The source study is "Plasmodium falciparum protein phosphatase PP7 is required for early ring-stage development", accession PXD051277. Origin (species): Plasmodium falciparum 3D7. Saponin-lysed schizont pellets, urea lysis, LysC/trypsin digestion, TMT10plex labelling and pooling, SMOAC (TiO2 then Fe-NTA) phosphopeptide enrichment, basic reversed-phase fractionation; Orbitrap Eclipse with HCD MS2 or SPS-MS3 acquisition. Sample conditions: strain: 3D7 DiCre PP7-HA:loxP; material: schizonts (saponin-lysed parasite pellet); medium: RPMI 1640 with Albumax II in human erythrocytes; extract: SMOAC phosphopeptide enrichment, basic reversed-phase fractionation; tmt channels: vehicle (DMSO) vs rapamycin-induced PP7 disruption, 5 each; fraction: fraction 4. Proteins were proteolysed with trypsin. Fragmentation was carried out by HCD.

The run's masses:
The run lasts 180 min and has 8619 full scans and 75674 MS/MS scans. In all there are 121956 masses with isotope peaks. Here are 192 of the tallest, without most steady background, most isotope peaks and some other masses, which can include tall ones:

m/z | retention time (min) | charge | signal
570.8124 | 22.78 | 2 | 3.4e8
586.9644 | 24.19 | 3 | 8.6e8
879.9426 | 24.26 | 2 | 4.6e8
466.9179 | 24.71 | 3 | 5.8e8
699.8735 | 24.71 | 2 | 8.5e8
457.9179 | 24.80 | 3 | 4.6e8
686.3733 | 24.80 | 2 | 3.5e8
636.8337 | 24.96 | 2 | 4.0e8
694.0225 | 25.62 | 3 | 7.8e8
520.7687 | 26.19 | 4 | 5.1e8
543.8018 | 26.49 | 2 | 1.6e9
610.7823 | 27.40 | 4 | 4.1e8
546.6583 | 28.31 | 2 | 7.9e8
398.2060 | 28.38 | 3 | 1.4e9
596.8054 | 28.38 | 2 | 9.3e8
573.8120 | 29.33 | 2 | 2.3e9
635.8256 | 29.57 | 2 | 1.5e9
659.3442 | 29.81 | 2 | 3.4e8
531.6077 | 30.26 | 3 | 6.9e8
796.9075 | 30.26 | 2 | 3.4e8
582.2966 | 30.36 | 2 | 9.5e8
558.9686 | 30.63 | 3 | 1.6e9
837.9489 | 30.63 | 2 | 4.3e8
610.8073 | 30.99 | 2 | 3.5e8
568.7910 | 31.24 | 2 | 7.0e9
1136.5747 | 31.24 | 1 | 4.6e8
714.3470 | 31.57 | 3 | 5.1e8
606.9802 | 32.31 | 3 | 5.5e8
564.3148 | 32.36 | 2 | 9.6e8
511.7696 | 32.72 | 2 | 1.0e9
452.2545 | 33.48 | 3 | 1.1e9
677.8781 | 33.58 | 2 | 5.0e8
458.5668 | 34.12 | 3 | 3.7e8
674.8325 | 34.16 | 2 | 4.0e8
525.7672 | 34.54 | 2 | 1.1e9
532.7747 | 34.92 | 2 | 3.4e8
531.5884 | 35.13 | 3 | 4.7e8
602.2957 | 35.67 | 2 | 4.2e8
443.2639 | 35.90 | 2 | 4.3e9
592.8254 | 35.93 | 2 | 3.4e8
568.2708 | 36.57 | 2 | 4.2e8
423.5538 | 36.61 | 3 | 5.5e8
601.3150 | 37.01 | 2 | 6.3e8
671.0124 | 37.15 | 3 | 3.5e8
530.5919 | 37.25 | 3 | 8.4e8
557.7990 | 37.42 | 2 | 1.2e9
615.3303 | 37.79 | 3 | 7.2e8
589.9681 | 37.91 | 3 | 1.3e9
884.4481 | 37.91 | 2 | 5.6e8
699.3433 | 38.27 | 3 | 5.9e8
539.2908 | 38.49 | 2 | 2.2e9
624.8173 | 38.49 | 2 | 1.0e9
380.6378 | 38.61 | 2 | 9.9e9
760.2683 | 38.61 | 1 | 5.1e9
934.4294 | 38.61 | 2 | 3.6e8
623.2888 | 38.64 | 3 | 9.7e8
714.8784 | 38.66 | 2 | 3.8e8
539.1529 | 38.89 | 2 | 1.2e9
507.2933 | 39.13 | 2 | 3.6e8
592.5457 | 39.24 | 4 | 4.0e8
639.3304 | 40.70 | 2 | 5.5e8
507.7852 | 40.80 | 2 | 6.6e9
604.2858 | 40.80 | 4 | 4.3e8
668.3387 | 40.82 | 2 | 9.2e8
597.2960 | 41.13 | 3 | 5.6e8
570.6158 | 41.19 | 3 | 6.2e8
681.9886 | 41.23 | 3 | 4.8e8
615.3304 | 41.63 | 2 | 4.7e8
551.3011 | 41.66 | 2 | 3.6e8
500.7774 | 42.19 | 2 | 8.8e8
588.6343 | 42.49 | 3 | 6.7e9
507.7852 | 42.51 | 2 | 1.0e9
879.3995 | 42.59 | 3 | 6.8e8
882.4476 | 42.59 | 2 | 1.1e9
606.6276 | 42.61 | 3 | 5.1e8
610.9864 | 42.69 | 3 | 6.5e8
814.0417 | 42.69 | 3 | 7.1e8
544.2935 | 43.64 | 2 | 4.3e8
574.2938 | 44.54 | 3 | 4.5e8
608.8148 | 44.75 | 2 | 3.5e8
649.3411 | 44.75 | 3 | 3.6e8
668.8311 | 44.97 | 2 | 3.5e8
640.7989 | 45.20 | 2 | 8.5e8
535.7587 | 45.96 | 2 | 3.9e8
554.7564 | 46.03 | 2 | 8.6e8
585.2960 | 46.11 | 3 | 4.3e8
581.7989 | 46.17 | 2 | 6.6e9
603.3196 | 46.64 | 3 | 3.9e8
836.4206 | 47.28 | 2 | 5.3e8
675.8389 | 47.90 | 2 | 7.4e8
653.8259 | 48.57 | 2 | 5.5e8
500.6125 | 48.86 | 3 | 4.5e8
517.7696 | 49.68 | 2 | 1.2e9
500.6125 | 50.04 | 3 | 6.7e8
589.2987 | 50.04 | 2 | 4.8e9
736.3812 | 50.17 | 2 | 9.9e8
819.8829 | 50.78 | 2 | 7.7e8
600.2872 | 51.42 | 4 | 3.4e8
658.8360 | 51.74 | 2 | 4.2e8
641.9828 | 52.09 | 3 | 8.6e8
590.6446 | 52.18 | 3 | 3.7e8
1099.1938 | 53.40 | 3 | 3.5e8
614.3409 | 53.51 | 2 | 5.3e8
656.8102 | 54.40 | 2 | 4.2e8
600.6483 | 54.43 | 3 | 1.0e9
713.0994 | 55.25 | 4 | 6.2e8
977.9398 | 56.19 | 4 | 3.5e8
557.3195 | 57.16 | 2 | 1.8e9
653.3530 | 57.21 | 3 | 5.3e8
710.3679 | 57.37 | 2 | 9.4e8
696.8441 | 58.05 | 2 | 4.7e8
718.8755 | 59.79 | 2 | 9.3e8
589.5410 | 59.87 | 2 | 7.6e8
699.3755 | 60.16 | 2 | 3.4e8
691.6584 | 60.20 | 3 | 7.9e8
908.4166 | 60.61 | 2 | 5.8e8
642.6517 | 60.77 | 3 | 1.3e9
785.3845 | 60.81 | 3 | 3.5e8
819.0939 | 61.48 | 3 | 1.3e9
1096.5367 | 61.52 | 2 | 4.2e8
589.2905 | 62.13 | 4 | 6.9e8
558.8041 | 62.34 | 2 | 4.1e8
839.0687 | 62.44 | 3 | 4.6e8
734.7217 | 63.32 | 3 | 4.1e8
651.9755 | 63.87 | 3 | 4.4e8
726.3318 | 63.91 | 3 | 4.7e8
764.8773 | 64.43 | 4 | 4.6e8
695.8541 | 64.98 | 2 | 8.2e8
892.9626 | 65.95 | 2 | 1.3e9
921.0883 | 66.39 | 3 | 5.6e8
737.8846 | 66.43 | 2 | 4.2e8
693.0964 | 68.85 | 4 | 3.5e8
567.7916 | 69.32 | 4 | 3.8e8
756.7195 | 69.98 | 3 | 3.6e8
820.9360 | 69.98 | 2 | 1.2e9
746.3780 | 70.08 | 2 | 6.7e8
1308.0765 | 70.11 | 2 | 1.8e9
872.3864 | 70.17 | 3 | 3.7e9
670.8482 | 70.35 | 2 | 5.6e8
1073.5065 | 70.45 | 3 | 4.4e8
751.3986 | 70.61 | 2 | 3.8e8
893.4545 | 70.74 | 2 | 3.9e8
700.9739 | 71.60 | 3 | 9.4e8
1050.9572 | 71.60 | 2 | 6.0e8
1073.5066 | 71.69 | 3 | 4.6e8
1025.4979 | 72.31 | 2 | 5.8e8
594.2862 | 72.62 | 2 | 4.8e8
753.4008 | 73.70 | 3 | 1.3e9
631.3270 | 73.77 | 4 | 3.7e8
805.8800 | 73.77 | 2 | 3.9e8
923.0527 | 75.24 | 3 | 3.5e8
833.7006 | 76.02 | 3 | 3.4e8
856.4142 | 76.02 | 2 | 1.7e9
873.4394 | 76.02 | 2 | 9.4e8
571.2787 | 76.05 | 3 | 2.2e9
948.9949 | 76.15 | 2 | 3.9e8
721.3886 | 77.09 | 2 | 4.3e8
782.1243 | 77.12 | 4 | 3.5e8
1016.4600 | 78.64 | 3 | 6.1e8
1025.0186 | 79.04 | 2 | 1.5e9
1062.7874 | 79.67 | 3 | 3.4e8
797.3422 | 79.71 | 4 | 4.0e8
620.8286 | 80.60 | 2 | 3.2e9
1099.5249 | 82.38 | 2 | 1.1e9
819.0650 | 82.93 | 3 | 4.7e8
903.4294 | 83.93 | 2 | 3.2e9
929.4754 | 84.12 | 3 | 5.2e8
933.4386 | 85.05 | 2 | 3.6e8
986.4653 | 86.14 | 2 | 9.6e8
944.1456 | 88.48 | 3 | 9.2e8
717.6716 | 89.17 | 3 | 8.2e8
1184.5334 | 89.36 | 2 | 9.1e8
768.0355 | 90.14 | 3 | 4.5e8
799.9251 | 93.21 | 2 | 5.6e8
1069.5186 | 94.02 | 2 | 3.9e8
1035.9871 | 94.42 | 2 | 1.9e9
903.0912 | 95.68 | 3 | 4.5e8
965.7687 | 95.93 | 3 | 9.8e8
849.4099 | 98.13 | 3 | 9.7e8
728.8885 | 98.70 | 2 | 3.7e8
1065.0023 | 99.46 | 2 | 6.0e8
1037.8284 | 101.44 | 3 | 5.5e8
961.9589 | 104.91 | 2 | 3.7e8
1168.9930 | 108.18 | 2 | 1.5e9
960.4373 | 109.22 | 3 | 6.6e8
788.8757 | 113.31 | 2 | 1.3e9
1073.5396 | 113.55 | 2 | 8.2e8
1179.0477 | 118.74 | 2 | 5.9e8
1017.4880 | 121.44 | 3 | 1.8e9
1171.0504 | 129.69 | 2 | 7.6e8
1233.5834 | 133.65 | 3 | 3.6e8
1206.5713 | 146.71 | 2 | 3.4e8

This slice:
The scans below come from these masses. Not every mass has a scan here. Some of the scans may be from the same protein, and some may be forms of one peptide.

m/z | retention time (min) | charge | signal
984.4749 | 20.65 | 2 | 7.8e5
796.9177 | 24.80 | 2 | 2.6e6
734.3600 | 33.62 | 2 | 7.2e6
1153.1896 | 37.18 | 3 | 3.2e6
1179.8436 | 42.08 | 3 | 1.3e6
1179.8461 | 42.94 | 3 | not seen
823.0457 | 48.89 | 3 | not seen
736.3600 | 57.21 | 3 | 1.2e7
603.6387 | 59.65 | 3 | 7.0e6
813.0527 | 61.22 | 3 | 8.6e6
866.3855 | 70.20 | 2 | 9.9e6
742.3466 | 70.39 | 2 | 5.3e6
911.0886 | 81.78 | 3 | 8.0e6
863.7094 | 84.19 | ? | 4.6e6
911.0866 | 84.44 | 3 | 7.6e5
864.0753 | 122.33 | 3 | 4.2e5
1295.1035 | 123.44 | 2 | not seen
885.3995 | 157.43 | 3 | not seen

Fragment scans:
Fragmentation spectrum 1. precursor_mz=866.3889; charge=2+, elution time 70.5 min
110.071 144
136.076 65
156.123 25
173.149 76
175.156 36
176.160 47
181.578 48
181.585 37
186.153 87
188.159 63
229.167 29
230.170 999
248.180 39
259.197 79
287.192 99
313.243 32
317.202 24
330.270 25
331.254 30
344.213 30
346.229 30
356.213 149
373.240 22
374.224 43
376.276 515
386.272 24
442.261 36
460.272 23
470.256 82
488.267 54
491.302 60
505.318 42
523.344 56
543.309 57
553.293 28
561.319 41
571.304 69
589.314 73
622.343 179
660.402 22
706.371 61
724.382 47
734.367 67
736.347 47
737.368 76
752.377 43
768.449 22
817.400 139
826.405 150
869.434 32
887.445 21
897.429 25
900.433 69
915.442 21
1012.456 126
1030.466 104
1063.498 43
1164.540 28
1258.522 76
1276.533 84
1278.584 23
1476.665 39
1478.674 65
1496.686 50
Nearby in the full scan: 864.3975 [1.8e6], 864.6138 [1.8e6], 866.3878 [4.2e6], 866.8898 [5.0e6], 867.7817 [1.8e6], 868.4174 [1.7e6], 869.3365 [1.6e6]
Suggested sequence: (tmt)-GS(ph)NTYYDMDK(tmt) 55%; alternatively (tmt)-GSNT(ph)YYDMDK(tmt) 45%
The peaks do not settle the modification site.
From: Putative E3 ubiquitin-protein ligase protein PFF1365c (PFF1365c, C6KTB7)
Peak labels for the first candidate: {"immonium Y": 136.076, "tag ion": 230.170, "a1": 259.197, "b1": 287.192, "b2-H3PO4": 356.213, "y1": 376.276, "b3-H3PO4": 470.256, "y2": 491.302, "b4-H3PO4": 571.304, "y3": 622.343, "b5-H3PO4": 734.367, "y4": 737.368, "precursor-H3PO4 2+": 817.400, "b6-H3PO4": 897.429, "y5": 900.433, "b7-H3PO4": 1012.456, "y6": 1063.498, "y7": 1164.540, "b9-H3PO4": 1258.522, "y8": 1278.584}

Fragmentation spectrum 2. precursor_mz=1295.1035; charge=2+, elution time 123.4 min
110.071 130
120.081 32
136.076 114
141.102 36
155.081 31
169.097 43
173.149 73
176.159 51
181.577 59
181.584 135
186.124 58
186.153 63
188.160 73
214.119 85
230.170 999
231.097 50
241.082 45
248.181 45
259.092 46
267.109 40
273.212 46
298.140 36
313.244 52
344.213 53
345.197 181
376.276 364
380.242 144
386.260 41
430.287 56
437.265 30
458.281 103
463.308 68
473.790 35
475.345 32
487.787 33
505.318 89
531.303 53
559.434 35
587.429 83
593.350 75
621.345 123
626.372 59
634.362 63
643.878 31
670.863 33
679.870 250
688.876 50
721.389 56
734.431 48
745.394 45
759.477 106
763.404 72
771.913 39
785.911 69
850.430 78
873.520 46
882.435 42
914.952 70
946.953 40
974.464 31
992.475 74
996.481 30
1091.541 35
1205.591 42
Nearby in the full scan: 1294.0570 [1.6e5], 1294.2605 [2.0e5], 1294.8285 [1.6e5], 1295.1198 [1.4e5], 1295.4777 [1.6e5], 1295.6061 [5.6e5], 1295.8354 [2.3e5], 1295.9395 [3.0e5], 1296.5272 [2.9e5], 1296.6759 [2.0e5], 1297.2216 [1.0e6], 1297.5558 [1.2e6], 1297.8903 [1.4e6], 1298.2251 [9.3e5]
Suggested sequence: (tmt)-DLYLSM(ox)NDS(ph)EDELIYSK(tmt) 50%; alternatively (tmt)-DLYLS(ph)M(ox)NDSEDELIYSK(tmt) 40%
The peaks do not settle the modification site.
From: Putative E3 ubiquitin-protein ligase protein PFF1365c (PFF1365c, C6KTB7)
Peak labels for the first candidate: {"immonium Y": 136.076, "tag ion": 230.170, "b1": 345.197, "y1": 376.276, "a2": 430.287, "b2": 458.281, "y2": 463.308, "a3": 593.350, "b3": 621.345, "y3": 626.372, "b4": 734.431}

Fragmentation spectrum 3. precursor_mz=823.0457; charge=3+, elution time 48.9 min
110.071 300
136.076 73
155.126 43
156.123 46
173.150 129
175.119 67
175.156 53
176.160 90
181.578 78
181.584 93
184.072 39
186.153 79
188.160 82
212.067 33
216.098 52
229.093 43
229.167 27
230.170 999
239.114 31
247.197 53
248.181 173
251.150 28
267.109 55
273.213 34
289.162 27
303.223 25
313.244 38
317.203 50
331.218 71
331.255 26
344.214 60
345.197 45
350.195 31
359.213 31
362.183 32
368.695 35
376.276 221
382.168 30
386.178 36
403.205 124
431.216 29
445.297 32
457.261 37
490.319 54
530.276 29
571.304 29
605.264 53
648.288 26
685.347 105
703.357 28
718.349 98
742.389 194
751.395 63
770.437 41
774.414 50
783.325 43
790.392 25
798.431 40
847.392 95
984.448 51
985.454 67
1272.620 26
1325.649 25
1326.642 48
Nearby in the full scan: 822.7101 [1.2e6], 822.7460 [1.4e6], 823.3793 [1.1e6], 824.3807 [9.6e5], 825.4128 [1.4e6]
Suggested sequence: (tmt)-TGS(ph)NNIGSNTNIHELSDNNR selected as M+1 95%
From: Putative E3 ubiquitin-protein ligase protein PFF1365c (PFF1365c, C6KTB7)
Peak labels: {"immonium H": 110.071, "y1": 175.119, "tag ion": 230.170, "y2": 289.162, "a1": 303.223, "b1": 331.218, "y3-NH3": 386.178, "y3": 403.205, "b3-H3PO4": 457.261, "b4-H3PO4": 571.304, "y5": 605.264, "b5-H3PO4": 685.347, "y6": 718.349, "b5": 783.325, "b6-H3PO4": 798.431, "y7": 847.392, "y8": 984.448, "y8 13C": 985.454}

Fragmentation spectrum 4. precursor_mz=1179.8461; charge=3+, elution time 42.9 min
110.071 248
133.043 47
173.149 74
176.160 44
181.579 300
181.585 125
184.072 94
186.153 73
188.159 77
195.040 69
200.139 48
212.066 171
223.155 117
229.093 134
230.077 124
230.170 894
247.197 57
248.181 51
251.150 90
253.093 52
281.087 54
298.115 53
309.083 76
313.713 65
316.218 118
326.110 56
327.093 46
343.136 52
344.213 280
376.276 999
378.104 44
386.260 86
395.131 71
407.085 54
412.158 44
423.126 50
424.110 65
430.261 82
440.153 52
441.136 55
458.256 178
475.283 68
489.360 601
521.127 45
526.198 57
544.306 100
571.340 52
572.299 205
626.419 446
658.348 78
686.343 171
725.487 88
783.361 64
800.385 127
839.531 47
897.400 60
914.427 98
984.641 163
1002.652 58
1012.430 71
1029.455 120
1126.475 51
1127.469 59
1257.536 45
Suggested sequence: (tmt)-NNNNNNDNNNDNDNIC(cam)S(ph)NSNNNVHIK(tmt) 55%; alternatively (tmt)-NNNNNNDNNNDNDNIC(cam)SNS(ph)NNNVHIK(tmt) 40%
The peaks do not settle the modification site.
From: Putative E3 ubiquitin-protein ligase protein PFF1365c (PFF1365c, C6KTB7)
Peak labels for the first candidate: {"immonium H": 110.071, "immonium C(cam)": 133.043, "int. HI-CO": 223.155, "int. NN": 229.093, "int. ND": 230.077, "tag ion": 230.170, "int. HI": 251.150, "y3 2+": 313.713, "a1": 316.218, "int. NNN": 343.136, "b1": 344.213, "y1": 376.276, "a2": 430.261, "b2": 458.256, "y2": 489.360, "a3": 544.306, "b3": 572.299, "y3": 626.419, "a4": 658.348, "b4": 686.343, "y4": 725.487, "b5-NH3": 783.361, "b5": 800.385, "y5": 839.531, "b6-NH3": 897.400, "b6": 914.427, "b7-NH3": 1012.430, "b7": 1029.455, "b8-NH3": 1126.475, "b8-NH3 13C": 1127.469, "b9": 1257.536}

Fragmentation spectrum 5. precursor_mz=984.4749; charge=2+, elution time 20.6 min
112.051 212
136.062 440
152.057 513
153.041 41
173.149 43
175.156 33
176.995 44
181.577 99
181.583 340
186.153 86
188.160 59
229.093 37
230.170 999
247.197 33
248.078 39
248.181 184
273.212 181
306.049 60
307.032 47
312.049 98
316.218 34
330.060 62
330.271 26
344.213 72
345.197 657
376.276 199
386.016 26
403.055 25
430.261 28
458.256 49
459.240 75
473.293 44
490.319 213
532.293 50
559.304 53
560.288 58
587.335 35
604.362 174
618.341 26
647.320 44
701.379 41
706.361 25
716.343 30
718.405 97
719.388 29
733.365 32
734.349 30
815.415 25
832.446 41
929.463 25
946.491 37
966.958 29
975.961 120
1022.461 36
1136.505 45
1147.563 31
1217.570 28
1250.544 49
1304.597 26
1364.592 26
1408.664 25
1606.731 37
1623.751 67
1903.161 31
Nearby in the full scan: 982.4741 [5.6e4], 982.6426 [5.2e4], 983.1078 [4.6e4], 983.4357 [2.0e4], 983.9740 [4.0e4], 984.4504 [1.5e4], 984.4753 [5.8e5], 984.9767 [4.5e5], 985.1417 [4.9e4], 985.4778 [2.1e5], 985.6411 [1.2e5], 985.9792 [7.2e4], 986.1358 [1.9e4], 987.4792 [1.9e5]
Suggested sequence: (tmt)-N(deam)NTSSSSNNNNNNK(tmt) 98%
From: Putative E3 ubiquitin-protein ligase protein PFF1365c (PFF1365c, C6KTB7)
Peak labels: {"tag ion": 230.170, "b1": 345.197, "y1": 376.276, "b2": 459.240, "y2-NH3": 473.293, "y2": 490.319, "a3": 532.293, "b3": 560.288, "y3-NH3": 587.335, "y3": 604.362, "b4": 647.320, "y4-NH3": 701.379, "a5": 706.361, "b5-H2O": 716.343, "y4": 718.405, "b5": 734.349, "y5-NH3": 815.415, "y5": 832.446, "y6-NH3": 929.463, "y6": 946.491, "precursor-NH3 2+": 975.961, "b8": 1022.461, "b9": 1136.505, "y8": 1147.563, "y9-NH3": 1217.570, "b10": 1250.544, "y10-NH3": 1304.597, "b11": 1364.592, "y11": 1408.664, "y13-NH3": 1606.731, "y13": 1623.751}

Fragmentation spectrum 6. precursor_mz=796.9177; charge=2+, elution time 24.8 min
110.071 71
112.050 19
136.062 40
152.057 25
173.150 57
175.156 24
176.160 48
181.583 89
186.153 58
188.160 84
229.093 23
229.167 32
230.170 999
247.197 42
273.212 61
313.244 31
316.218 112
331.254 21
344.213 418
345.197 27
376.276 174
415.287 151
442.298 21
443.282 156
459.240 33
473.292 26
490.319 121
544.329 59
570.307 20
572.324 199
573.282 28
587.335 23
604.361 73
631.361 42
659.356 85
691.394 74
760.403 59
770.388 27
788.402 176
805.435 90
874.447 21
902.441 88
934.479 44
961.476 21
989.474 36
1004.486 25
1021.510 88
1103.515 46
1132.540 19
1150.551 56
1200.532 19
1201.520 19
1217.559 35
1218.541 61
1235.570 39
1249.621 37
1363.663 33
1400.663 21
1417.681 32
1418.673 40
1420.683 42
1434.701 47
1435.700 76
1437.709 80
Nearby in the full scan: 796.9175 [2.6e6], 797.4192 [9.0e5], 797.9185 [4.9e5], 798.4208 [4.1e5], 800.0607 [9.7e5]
Suggested sequence: (tmt)-NVESENSNNK(tmt) 99%
From: Putative E3 ubiquitin-protein ligase protein PFF1365c (PFF1365c, C6KTB7)
Peak labels: {"int. NN": 229.093, "tag ion": 230.170, "a1": 316.218, "b1": 344.213, "y1": 376.276, "a2": 415.287, "b2": 443.282, "y2-NH3": 473.292, "y2": 490.319, "a3": 544.329, "b3": 572.324, "y3-NH3": 587.335, "y3": 604.361, "a4": 631.361, "b4": 659.356, "y4": 691.394, "a5": 760.403, "b5-H2O": 770.388, "b5": 788.402, "y5": 805.435, "a6": 874.447, "b6": 902.441, "y6": 934.479, "a7": 961.476, "b7": 989.474, "y7-NH3": 1004.486, "y7": 1021.510, "b8": 1103.515, "y8-H2O": 1132.540, "y8": 1150.551, "b9-NH3": 1200.532, "b9": 1217.559, "y9": 1249.621}

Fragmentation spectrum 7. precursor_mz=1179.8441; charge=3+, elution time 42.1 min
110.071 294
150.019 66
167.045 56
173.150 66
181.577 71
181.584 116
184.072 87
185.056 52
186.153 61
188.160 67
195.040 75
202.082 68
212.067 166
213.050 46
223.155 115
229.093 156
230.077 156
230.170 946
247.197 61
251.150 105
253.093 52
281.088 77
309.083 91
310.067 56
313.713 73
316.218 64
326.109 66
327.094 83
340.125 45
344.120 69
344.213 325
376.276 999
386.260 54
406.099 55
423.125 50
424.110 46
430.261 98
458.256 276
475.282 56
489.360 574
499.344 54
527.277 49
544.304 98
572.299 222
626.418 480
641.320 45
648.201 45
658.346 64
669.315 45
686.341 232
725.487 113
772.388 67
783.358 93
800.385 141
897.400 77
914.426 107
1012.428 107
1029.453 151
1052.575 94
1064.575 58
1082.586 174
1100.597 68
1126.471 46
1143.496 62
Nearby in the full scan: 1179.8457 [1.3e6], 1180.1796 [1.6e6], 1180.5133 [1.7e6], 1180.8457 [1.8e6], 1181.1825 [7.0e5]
Suggested sequence: (tmt)-NNNNNNDNNNDNDNIC(cam)S(ph)NSNNNVHIK(tmt) 50%; alternatively (tmt)-NNNNNNDNNNDNDNIC(cam)SNS(ph)NNNVHIK(tmt) 35%
The peaks do not settle the modification site.
From: Putative E3 ubiquitin-protein ligase protein PFF1365c (PFF1365c, C6KTB7)
Peak labels for the first candidate: {"immonium H": 110.071, "int. NS-H2O": 184.072, "int. NS": 202.082, "int. HI-CO": 223.155, "int. NN": 229.093, "int. ND": 230.077, "tag ion": 230.170, "int. HI": 251.150, "y3 2+": 313.713, "a1": 316.218, "int. NND": 344.120, "b1": 344.213, "y1": 376.276, "a2": 430.261, "b2": 458.256, "y2": 489.360, "a3": 544.304, "b3": 572.299, "y3": 626.418, "a4": 658.346, "b4-NH3": 669.315, "b4": 686.341, "y4": 725.487, "a5": 772.388, "b5-NH3": 783.358, "b5": 800.385, "b6-NH3": 897.400, "b6": 914.426, "b7-NH3": 1012.428, "b7": 1029.453, "b8-NH3": 1126.471, "b8": 1143.496}

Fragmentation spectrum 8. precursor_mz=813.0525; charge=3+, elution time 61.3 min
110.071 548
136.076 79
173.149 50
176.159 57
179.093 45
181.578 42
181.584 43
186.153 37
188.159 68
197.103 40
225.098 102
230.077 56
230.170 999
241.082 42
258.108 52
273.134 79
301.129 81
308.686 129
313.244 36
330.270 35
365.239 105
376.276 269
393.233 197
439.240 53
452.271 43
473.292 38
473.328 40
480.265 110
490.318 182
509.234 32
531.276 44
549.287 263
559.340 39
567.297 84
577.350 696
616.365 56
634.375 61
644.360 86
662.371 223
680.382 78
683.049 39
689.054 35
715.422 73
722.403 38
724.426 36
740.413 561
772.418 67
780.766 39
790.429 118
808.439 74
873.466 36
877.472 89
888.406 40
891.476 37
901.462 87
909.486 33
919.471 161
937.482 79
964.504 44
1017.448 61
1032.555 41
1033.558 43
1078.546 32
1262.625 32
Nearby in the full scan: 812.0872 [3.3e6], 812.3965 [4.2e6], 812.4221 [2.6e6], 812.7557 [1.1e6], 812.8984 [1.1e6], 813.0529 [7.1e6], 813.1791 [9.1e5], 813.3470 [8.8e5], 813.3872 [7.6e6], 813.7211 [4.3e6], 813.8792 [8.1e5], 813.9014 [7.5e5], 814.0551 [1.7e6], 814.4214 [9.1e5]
Suggested sequence: (tmt)-YSS(ph)IQEINDNSHYSNK(tmt) 98%
From: Putative E3 ubiquitin-protein ligase protein PFF1365c (PFF1365c, C6KTB7)
Peak labels: {"immonium H": 110.071, "immonium Y": 136.076, "int. SH-CO": 197.103, "int. SH": 225.098, "int. ND": 230.077, "tag ion": 230.170, "int. QE": 258.108, "int. HY-CO": 273.134, "int. HY": 301.129, "a1": 365.239, "y1": 376.276, "b1": 393.233, "y5 2+": 439.240, "a2": 452.271, "y2-NH3": 473.292, "b2": 480.265, "y2": 490.318, "b3-H3PO4": 549.287, "y3-H2O": 559.340, "y3": 577.350, "b4-H3PO4": 662.371, "y4-H2O": 722.403, "y4": 740.413, "b5-H3PO4": 790.429, "y5": 877.472, "b5": 888.406, "b6-H3PO4": 919.471, "y6": 964.504, "b6": 1017.448, "b7-H3PO4": 1032.555, "b7-H3PO4 13C": 1033.558, "y7": 1078.546}

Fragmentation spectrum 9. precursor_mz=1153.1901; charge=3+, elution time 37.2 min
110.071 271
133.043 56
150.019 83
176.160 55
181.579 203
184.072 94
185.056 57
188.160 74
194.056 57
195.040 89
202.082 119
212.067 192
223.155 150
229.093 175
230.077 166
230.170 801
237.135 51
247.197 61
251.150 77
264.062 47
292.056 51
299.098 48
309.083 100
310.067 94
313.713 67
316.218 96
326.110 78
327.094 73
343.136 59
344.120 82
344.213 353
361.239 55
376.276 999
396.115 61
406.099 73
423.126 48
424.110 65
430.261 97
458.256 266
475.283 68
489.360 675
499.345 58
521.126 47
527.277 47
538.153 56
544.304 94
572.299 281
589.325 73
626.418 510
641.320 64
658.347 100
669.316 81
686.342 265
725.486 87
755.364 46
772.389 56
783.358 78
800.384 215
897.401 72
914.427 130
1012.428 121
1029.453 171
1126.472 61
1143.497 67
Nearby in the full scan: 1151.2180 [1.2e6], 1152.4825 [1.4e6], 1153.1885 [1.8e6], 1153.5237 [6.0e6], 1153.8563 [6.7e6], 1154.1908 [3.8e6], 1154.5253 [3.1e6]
Suggested sequence: (tmt)-NNNNNNDNNNDNDNIC(cam)SNSNNNVHIK(tmt) 90%
From: Putative E3 ubiquitin-protein ligase protein PFF1365c (PFF1365c, C6KTB7)
Peak labels: {"immonium H": 110.071, "immonium C(cam)": 133.043, "int. SN-H2O": 184.072, "int. SN": 202.082, "int. HI-CO": 223.155, "int. NN": 229.093, "int. ND": 230.077, "tag ion": 230.170, "int. VH": 237.135, "int. HI": 251.150, "y3 2+": 313.713, "a1": 316.218, "int. NNN": 343.136, "int. NND": 344.120, "b1": 344.213, "y1": 376.276, "a2": 430.261, "b2": 458.256, "y2": 489.360, "a3": 544.304, "b3": 572.299, "y3": 626.418, "a4": 658.347, "b4-NH3": 669.316, "b4": 686.342, "y4": 725.486, "a5": 772.389, "b5-NH3": 783.358, "b5": 800.384, "b6-NH3": 897.401, "b6": 914.427, "b7-NH3": 1012.428, "b7": 1029.453, "b8-NH3": 1126.472, "b8": 1143.497}

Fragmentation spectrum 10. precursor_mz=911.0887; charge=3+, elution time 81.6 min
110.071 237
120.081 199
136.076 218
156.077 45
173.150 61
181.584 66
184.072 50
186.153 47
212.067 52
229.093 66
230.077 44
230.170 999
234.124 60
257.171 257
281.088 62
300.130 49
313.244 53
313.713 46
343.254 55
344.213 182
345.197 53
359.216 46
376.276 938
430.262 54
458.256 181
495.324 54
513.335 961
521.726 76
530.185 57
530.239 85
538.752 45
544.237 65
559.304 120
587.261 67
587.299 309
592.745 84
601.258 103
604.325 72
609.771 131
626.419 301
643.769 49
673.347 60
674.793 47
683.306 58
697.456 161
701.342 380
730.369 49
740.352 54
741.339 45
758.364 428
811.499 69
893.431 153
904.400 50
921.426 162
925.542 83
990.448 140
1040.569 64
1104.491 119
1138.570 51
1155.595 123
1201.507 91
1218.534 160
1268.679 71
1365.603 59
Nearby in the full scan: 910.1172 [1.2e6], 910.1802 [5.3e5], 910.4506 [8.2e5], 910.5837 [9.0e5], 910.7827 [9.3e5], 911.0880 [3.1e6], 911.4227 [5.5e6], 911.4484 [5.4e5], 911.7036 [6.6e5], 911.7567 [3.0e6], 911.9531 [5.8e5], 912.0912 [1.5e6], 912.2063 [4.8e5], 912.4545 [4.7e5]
Suggested sequence: (tmt)-NNENGYS(ph)NNFLDDNNALHK(tmt) 99%
From: Putative E3 ubiquitin-protein ligase protein PFF1365c (PFF1365c, C6KTB7)
Peak labels: {"immonium H": 110.071, "immonium F": 120.081, "immonium Y": 136.076, "int. NN": 229.093, "int. DN": 230.077, "tag ion": 230.170, "y2 2+": 257.171, "int. NNA": 300.130, "y3 2+": 313.713, "b1": 344.213, "y1": 376.276, "a2": 430.262, "b2": 458.256, "y2-H2O": 495.324, "y2": 513.335, "a3": 559.304, "b3": 587.299, "y3": 626.419, "a4": 673.347, "y4": 697.456, "b4": 701.342, "a5": 730.369, "b5-H2O": 740.352, "b5-NH3": 741.339, "b5": 758.364, "y5": 811.499, "a6": 893.431, "b6-NH3": 904.400, "b6": 921.426, "y6": 925.542, "b7-H3PO4": 990.448, "y7": 1040.569, "b8-H3PO4": 1104.491, "y8-NH3": 1138.570, "y8": 1155.595, "b9-H3PO4": 1218.534, "y9": 1268.679, "b10-H3PO4": 1365.603}

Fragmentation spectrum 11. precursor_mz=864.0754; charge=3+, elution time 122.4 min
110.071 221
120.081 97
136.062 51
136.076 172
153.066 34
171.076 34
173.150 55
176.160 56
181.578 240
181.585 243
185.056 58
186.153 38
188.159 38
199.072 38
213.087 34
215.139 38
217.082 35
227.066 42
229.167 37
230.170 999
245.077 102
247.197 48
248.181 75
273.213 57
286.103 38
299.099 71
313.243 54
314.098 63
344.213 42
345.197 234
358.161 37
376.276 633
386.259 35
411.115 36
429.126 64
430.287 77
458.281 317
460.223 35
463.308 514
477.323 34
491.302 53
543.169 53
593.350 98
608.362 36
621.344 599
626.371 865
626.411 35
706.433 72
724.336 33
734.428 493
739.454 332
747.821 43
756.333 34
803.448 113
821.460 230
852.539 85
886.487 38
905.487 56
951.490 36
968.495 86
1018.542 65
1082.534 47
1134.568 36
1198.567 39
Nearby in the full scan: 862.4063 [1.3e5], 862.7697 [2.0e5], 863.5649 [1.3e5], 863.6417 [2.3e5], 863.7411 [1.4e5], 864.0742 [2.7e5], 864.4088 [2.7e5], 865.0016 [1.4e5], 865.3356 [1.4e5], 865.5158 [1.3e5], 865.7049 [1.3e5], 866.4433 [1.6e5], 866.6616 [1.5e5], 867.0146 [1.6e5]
Suggested sequence: (tmt)-DLYLSM(ox)NDS(ph)EDELIYSK(tmt) selected as M+1 99%
From: Putative E3 ubiquitin-protein ligase protein PFF1365c (PFF1365c, C6KTB7)
Peak labels: {"immonium Y": 136.076, "int. ED-CO": 217.082, "int. ED-H2O": 227.066, "tag ion": 230.170, "int. ED": 245.077, "b1": 345.197, "int. DEL": 358.161, "y1": 376.276, "a2": 430.287, "b2": 458.281, "y2": 463.308, "a3": 593.350, "y3-H2O": 608.362, "b3": 621.344, "y3": 626.371, "a4": 706.433, "b4": 734.428, "y4": 739.454, "b5-H2O": 803.448, "b5": 821.460, "y5": 852.539, "b6": 968.495, "b7-CH4SO": 1018.542, "b7": 1082.534}

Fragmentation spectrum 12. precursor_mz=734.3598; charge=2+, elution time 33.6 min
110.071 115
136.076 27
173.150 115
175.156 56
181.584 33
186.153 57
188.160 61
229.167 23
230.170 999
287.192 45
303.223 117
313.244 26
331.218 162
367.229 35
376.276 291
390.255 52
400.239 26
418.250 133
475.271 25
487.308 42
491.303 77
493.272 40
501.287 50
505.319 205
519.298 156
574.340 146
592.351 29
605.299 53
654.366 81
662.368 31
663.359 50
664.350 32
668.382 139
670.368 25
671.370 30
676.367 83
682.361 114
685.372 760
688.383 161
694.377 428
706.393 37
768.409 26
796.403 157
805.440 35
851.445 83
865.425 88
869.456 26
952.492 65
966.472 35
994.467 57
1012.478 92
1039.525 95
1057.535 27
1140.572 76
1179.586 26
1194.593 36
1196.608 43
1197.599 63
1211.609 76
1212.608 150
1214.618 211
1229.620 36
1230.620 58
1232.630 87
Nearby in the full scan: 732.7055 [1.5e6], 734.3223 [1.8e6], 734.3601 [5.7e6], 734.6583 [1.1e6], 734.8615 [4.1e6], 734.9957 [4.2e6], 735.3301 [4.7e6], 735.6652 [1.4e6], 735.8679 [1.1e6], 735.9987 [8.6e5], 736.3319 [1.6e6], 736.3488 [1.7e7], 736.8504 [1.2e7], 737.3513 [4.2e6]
Suggested sequence: (tmt)-TSTYNS(ph)EK(tmt) 99%
From: Putative E3 ubiquitin-protein ligase protein PFF1365c (PFF1365c, C6KTB7)
Peak labels: {"immonium Y": 136.076, "tag ion": 230.170, "a1": 303.223, "b1": 331.218, "y1": 376.276, "a2": 390.255, "b2-H2O": 400.239, "b2": 418.250, "y2-H2O": 487.308, "a3": 491.303, "b3-H2O": 501.287, "y2": 505.319, "b3": 519.298, "y3-H3PO4": 574.340, "a4": 654.366, "b4-H2O": 664.350, "b4": 682.361, "precursor-H3PO4 2+": 685.372, "y4-H3PO4": 688.383, "a5": 768.409, "b5": 796.403, "y5-H3PO4": 851.445, "b6-H3PO4": 865.425, "y6-H3PO4": 952.492, "b7-H3PO4": 994.467, "y7-H3PO4": 1039.525}

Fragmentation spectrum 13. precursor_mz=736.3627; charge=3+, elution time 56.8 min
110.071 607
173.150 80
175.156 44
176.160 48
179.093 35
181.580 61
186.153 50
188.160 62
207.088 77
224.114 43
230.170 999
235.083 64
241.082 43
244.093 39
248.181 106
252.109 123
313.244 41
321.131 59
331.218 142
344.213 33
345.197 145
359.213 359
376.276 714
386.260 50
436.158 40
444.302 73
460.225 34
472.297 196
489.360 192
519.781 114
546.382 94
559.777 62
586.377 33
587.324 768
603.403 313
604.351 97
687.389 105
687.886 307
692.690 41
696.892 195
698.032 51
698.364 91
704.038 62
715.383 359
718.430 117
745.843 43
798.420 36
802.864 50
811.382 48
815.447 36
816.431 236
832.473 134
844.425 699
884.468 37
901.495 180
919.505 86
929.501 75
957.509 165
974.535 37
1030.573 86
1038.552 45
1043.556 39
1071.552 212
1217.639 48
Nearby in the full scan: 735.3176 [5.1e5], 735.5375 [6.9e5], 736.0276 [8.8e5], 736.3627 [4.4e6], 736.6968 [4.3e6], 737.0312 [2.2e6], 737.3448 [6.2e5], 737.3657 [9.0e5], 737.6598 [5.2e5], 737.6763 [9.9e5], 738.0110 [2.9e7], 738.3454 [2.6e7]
Suggested sequence: (tmt)-EIDQEINHS(ph)NDNIK(tmt) 99%
From: Putative E3 ubiquitin-protein ligase protein PFF1365c (PFF1365c, C6KTB7)
Peak labels: {"immonium H": 110.071, "int. NH-CO": 224.114, "tag ion": 230.170, "int. DQ": 244.093, "int. NH": 252.109, "a1": 331.218, "b1": 359.213, "y1": 376.276, "a2": 444.302, "b2": 472.297, "y2": 489.360, "y7-H3PO4 2+": 519.781, "y3-NH3": 586.377, "b3": 587.324, "y3": 603.403, "a4": 687.389, "b4": 715.383, "y4": 718.430, "y5-NH3": 815.447, "a5": 816.431, "y5": 832.473, "b5": 844.425, "y6-H3PO4": 901.495, "b6": 957.509, "y7-H3PO4": 1038.552, "a7": 1043.556, "b7": 1071.552}

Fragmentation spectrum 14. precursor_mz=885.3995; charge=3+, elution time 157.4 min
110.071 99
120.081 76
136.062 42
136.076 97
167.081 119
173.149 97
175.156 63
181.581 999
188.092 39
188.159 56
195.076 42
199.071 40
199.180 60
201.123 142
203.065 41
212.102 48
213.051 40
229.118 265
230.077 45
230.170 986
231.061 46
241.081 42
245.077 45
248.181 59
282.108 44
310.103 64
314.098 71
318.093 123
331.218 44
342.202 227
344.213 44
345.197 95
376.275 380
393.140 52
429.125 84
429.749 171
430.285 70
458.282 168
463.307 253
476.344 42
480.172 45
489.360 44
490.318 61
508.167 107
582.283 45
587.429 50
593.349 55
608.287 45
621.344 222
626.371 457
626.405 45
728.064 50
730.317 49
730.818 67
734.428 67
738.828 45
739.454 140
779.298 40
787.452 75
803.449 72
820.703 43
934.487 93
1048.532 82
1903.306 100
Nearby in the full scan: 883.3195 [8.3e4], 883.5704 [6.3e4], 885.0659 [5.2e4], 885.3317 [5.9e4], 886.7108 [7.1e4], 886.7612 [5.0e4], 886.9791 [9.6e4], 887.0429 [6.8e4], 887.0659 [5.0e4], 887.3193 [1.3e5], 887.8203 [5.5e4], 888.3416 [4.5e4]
Suggested sequence: (tmt)-DLYLS(ph)MNDS(ph)EDELIYSK(tmt) selected as M+1 99%
From: Putative E3 ubiquitin-protein ligase protein PFF1365c (PFF1365c, C6KTB7)
Peak labels: {"immonium Y": 136.076, "tag ion": 230.170, "b1": 345.197, "y1": 376.275, "a2": 430.285, "b2": 458.282, "y2": 463.307, "a3": 593.349, "b3": 621.344, "y3": 626.371, "b4": 734.428, "y4": 739.454, "b5-H3PO4": 803.449, "b6-H3PO4": 934.487, "b7-H3PO4": 1048.532}

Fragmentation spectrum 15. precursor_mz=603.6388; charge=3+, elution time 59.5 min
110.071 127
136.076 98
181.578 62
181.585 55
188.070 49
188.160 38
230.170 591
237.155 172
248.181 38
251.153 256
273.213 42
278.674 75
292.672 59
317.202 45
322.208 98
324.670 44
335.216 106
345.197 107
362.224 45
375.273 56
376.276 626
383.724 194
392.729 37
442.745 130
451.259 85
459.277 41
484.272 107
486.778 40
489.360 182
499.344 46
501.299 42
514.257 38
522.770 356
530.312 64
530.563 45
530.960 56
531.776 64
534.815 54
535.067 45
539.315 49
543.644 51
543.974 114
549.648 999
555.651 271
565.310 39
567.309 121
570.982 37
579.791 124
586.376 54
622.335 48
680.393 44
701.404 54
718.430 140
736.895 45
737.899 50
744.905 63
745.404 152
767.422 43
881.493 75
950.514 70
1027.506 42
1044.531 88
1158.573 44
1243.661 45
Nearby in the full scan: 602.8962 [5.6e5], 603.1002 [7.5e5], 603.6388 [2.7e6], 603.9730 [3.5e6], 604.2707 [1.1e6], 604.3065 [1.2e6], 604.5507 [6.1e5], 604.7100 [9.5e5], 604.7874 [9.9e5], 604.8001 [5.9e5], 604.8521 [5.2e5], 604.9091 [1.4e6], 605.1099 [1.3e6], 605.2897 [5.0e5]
Suggested sequence: (tmt)-DRM(ox)IS(ph)YDNLK(tmt) 98%
From: Putative E3 ubiquitin-protein ligase protein PFF1365c (PFF1365c, C6KTB7)
Peak labels: {"immonium Y": 136.076, "tag ion": 230.170, "b2 2+": 251.153, "a1": 317.202, "b3 2+": 324.670, "b1": 345.197, "y1": 376.276, "b2-NH3": 484.272, "y2": 489.360, "b2": 501.299, "precursor-H3PO4 3+": 570.982, "y3-NH3": 586.376, "y4-NH3": 701.404, "y4": 718.430, "y5": 881.493, "y6-H3PO4": 950.514}

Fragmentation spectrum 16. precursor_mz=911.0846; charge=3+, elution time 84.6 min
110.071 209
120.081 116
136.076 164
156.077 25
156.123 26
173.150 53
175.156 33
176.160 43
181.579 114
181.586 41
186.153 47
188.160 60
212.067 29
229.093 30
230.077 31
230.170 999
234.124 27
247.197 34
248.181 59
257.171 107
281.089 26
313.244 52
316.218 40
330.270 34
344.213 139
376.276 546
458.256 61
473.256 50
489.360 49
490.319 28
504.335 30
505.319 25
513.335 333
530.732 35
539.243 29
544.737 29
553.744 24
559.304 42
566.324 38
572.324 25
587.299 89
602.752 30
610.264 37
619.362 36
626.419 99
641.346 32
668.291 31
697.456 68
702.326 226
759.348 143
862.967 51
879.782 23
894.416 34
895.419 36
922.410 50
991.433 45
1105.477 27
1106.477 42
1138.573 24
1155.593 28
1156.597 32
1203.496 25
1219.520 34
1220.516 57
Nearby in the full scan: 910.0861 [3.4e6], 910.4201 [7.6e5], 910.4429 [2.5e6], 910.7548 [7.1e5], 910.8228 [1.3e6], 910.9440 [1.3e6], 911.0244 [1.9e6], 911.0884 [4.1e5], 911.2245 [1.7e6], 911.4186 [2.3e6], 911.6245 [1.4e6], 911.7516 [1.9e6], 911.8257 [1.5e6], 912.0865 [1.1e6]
Suggested sequence: (tmt)-NNENGY(ph)SNNFLDDNNALHK(tmt) 45%; alternatively (tmt)-NNENGYS(ph)NNFLDDNNALHK(tmt) 40%
The peaks do not settle the modification site.
From: Putative E3 ubiquitin-protein ligase protein PFF1365c (PFF1365c, C6KTB7)
Peak labels for the first candidate: {"immonium H": 110.071, "immonium F": 120.081, "immonium Y": 136.076, "tag ion": 230.170, "y2 2+": 257.171, "a1": 316.218, "b1": 344.213, "y1": 376.276, "b2": 458.256, "y2": 513.335, "a3": 559.304, "b3": 587.299, "y3": 626.419, "y4": 697.456, "y8-NH3": 1138.573, "y8": 1155.593, "y8 13C": 1156.597}

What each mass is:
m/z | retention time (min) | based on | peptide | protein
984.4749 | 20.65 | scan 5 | (tmt)-N(deam)NTSSSSNNNNNNK(tmt) | PFF1365c
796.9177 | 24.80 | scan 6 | (tmt)-NVESENSNNK(tmt) | PFF1365c
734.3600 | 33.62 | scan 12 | (tmt)-TSTYNS(ph)EK(tmt) | PFF1365c
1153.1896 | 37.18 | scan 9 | (tmt)-NNNNNNDNNNDNDNIC(cam)SNSNNNVHIK(tmt) | PFF1365c
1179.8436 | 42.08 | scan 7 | (tmt)-NNNNNNDNNNDNDNIC(cam)S(ph)NSNNNVHIK(tmt) (site uncertain) | PFF1365c
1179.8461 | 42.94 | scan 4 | (tmt)-NNNNNNDNNNDNDNIC(cam)S(ph)NSNNNVHIK(tmt) (site uncertain) | PFF1365c
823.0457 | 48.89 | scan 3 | (tmt)-TGS(ph)NNIGSNTNIHELSDNNR selected as M+1 | PFF1365c
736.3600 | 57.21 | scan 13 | (tmt)-EIDQEINHS(ph)NDNIK(tmt) | PFF1365c
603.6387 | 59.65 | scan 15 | (tmt)-DRM(ox)IS(ph)YDNLK(tmt) | PFF1365c
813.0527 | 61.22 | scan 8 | (tmt)-YSS(ph)IQEINDNSHYSNK(tmt) | PFF1365c
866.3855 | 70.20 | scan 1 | (tmt)-GS(ph)NTYYDMDK(tmt) (site uncertain) | PFF1365c
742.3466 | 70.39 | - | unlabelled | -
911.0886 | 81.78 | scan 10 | (tmt)-NNENGYS(ph)NNFLDDNNALHK(tmt) | PFF1365c
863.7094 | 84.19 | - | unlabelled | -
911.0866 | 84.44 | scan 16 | (tmt)-NNENGY(ph)SNNFLDDNNALHK(tmt) (site uncertain) | PFF1365c
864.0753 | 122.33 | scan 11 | (tmt)-DLYLSM(ox)NDS(ph)EDELIYSK(tmt) selected as M+1 | PFF1365c
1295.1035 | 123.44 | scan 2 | (tmt)-DLYLSM(ox)NDS(ph)EDELIYSK(tmt) (site uncertain) | PFF1365c
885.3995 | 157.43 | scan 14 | (tmt)-DLYLS(ph)MNDS(ph)EDELIYSK(tmt) selected as M+1 | PFF1365c

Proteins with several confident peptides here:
- Scans 1, 2, 3, 4, 5, 6, 7, 8, 9, 10, 11, 12, 13, 14, 15 and 16: 11 peptides of Putative E3 ubiquitin-protein ligase protein PFF1365c (PFF1365c, C6KTB7). These scans cover residues 7071-7080, 7128-7147, 7185-7224, 7243-7258, 7300-7318, 7328-7337, 7719-7728, 8192-8205, 8306-8313 and 8758-8774 of its 10287 residues.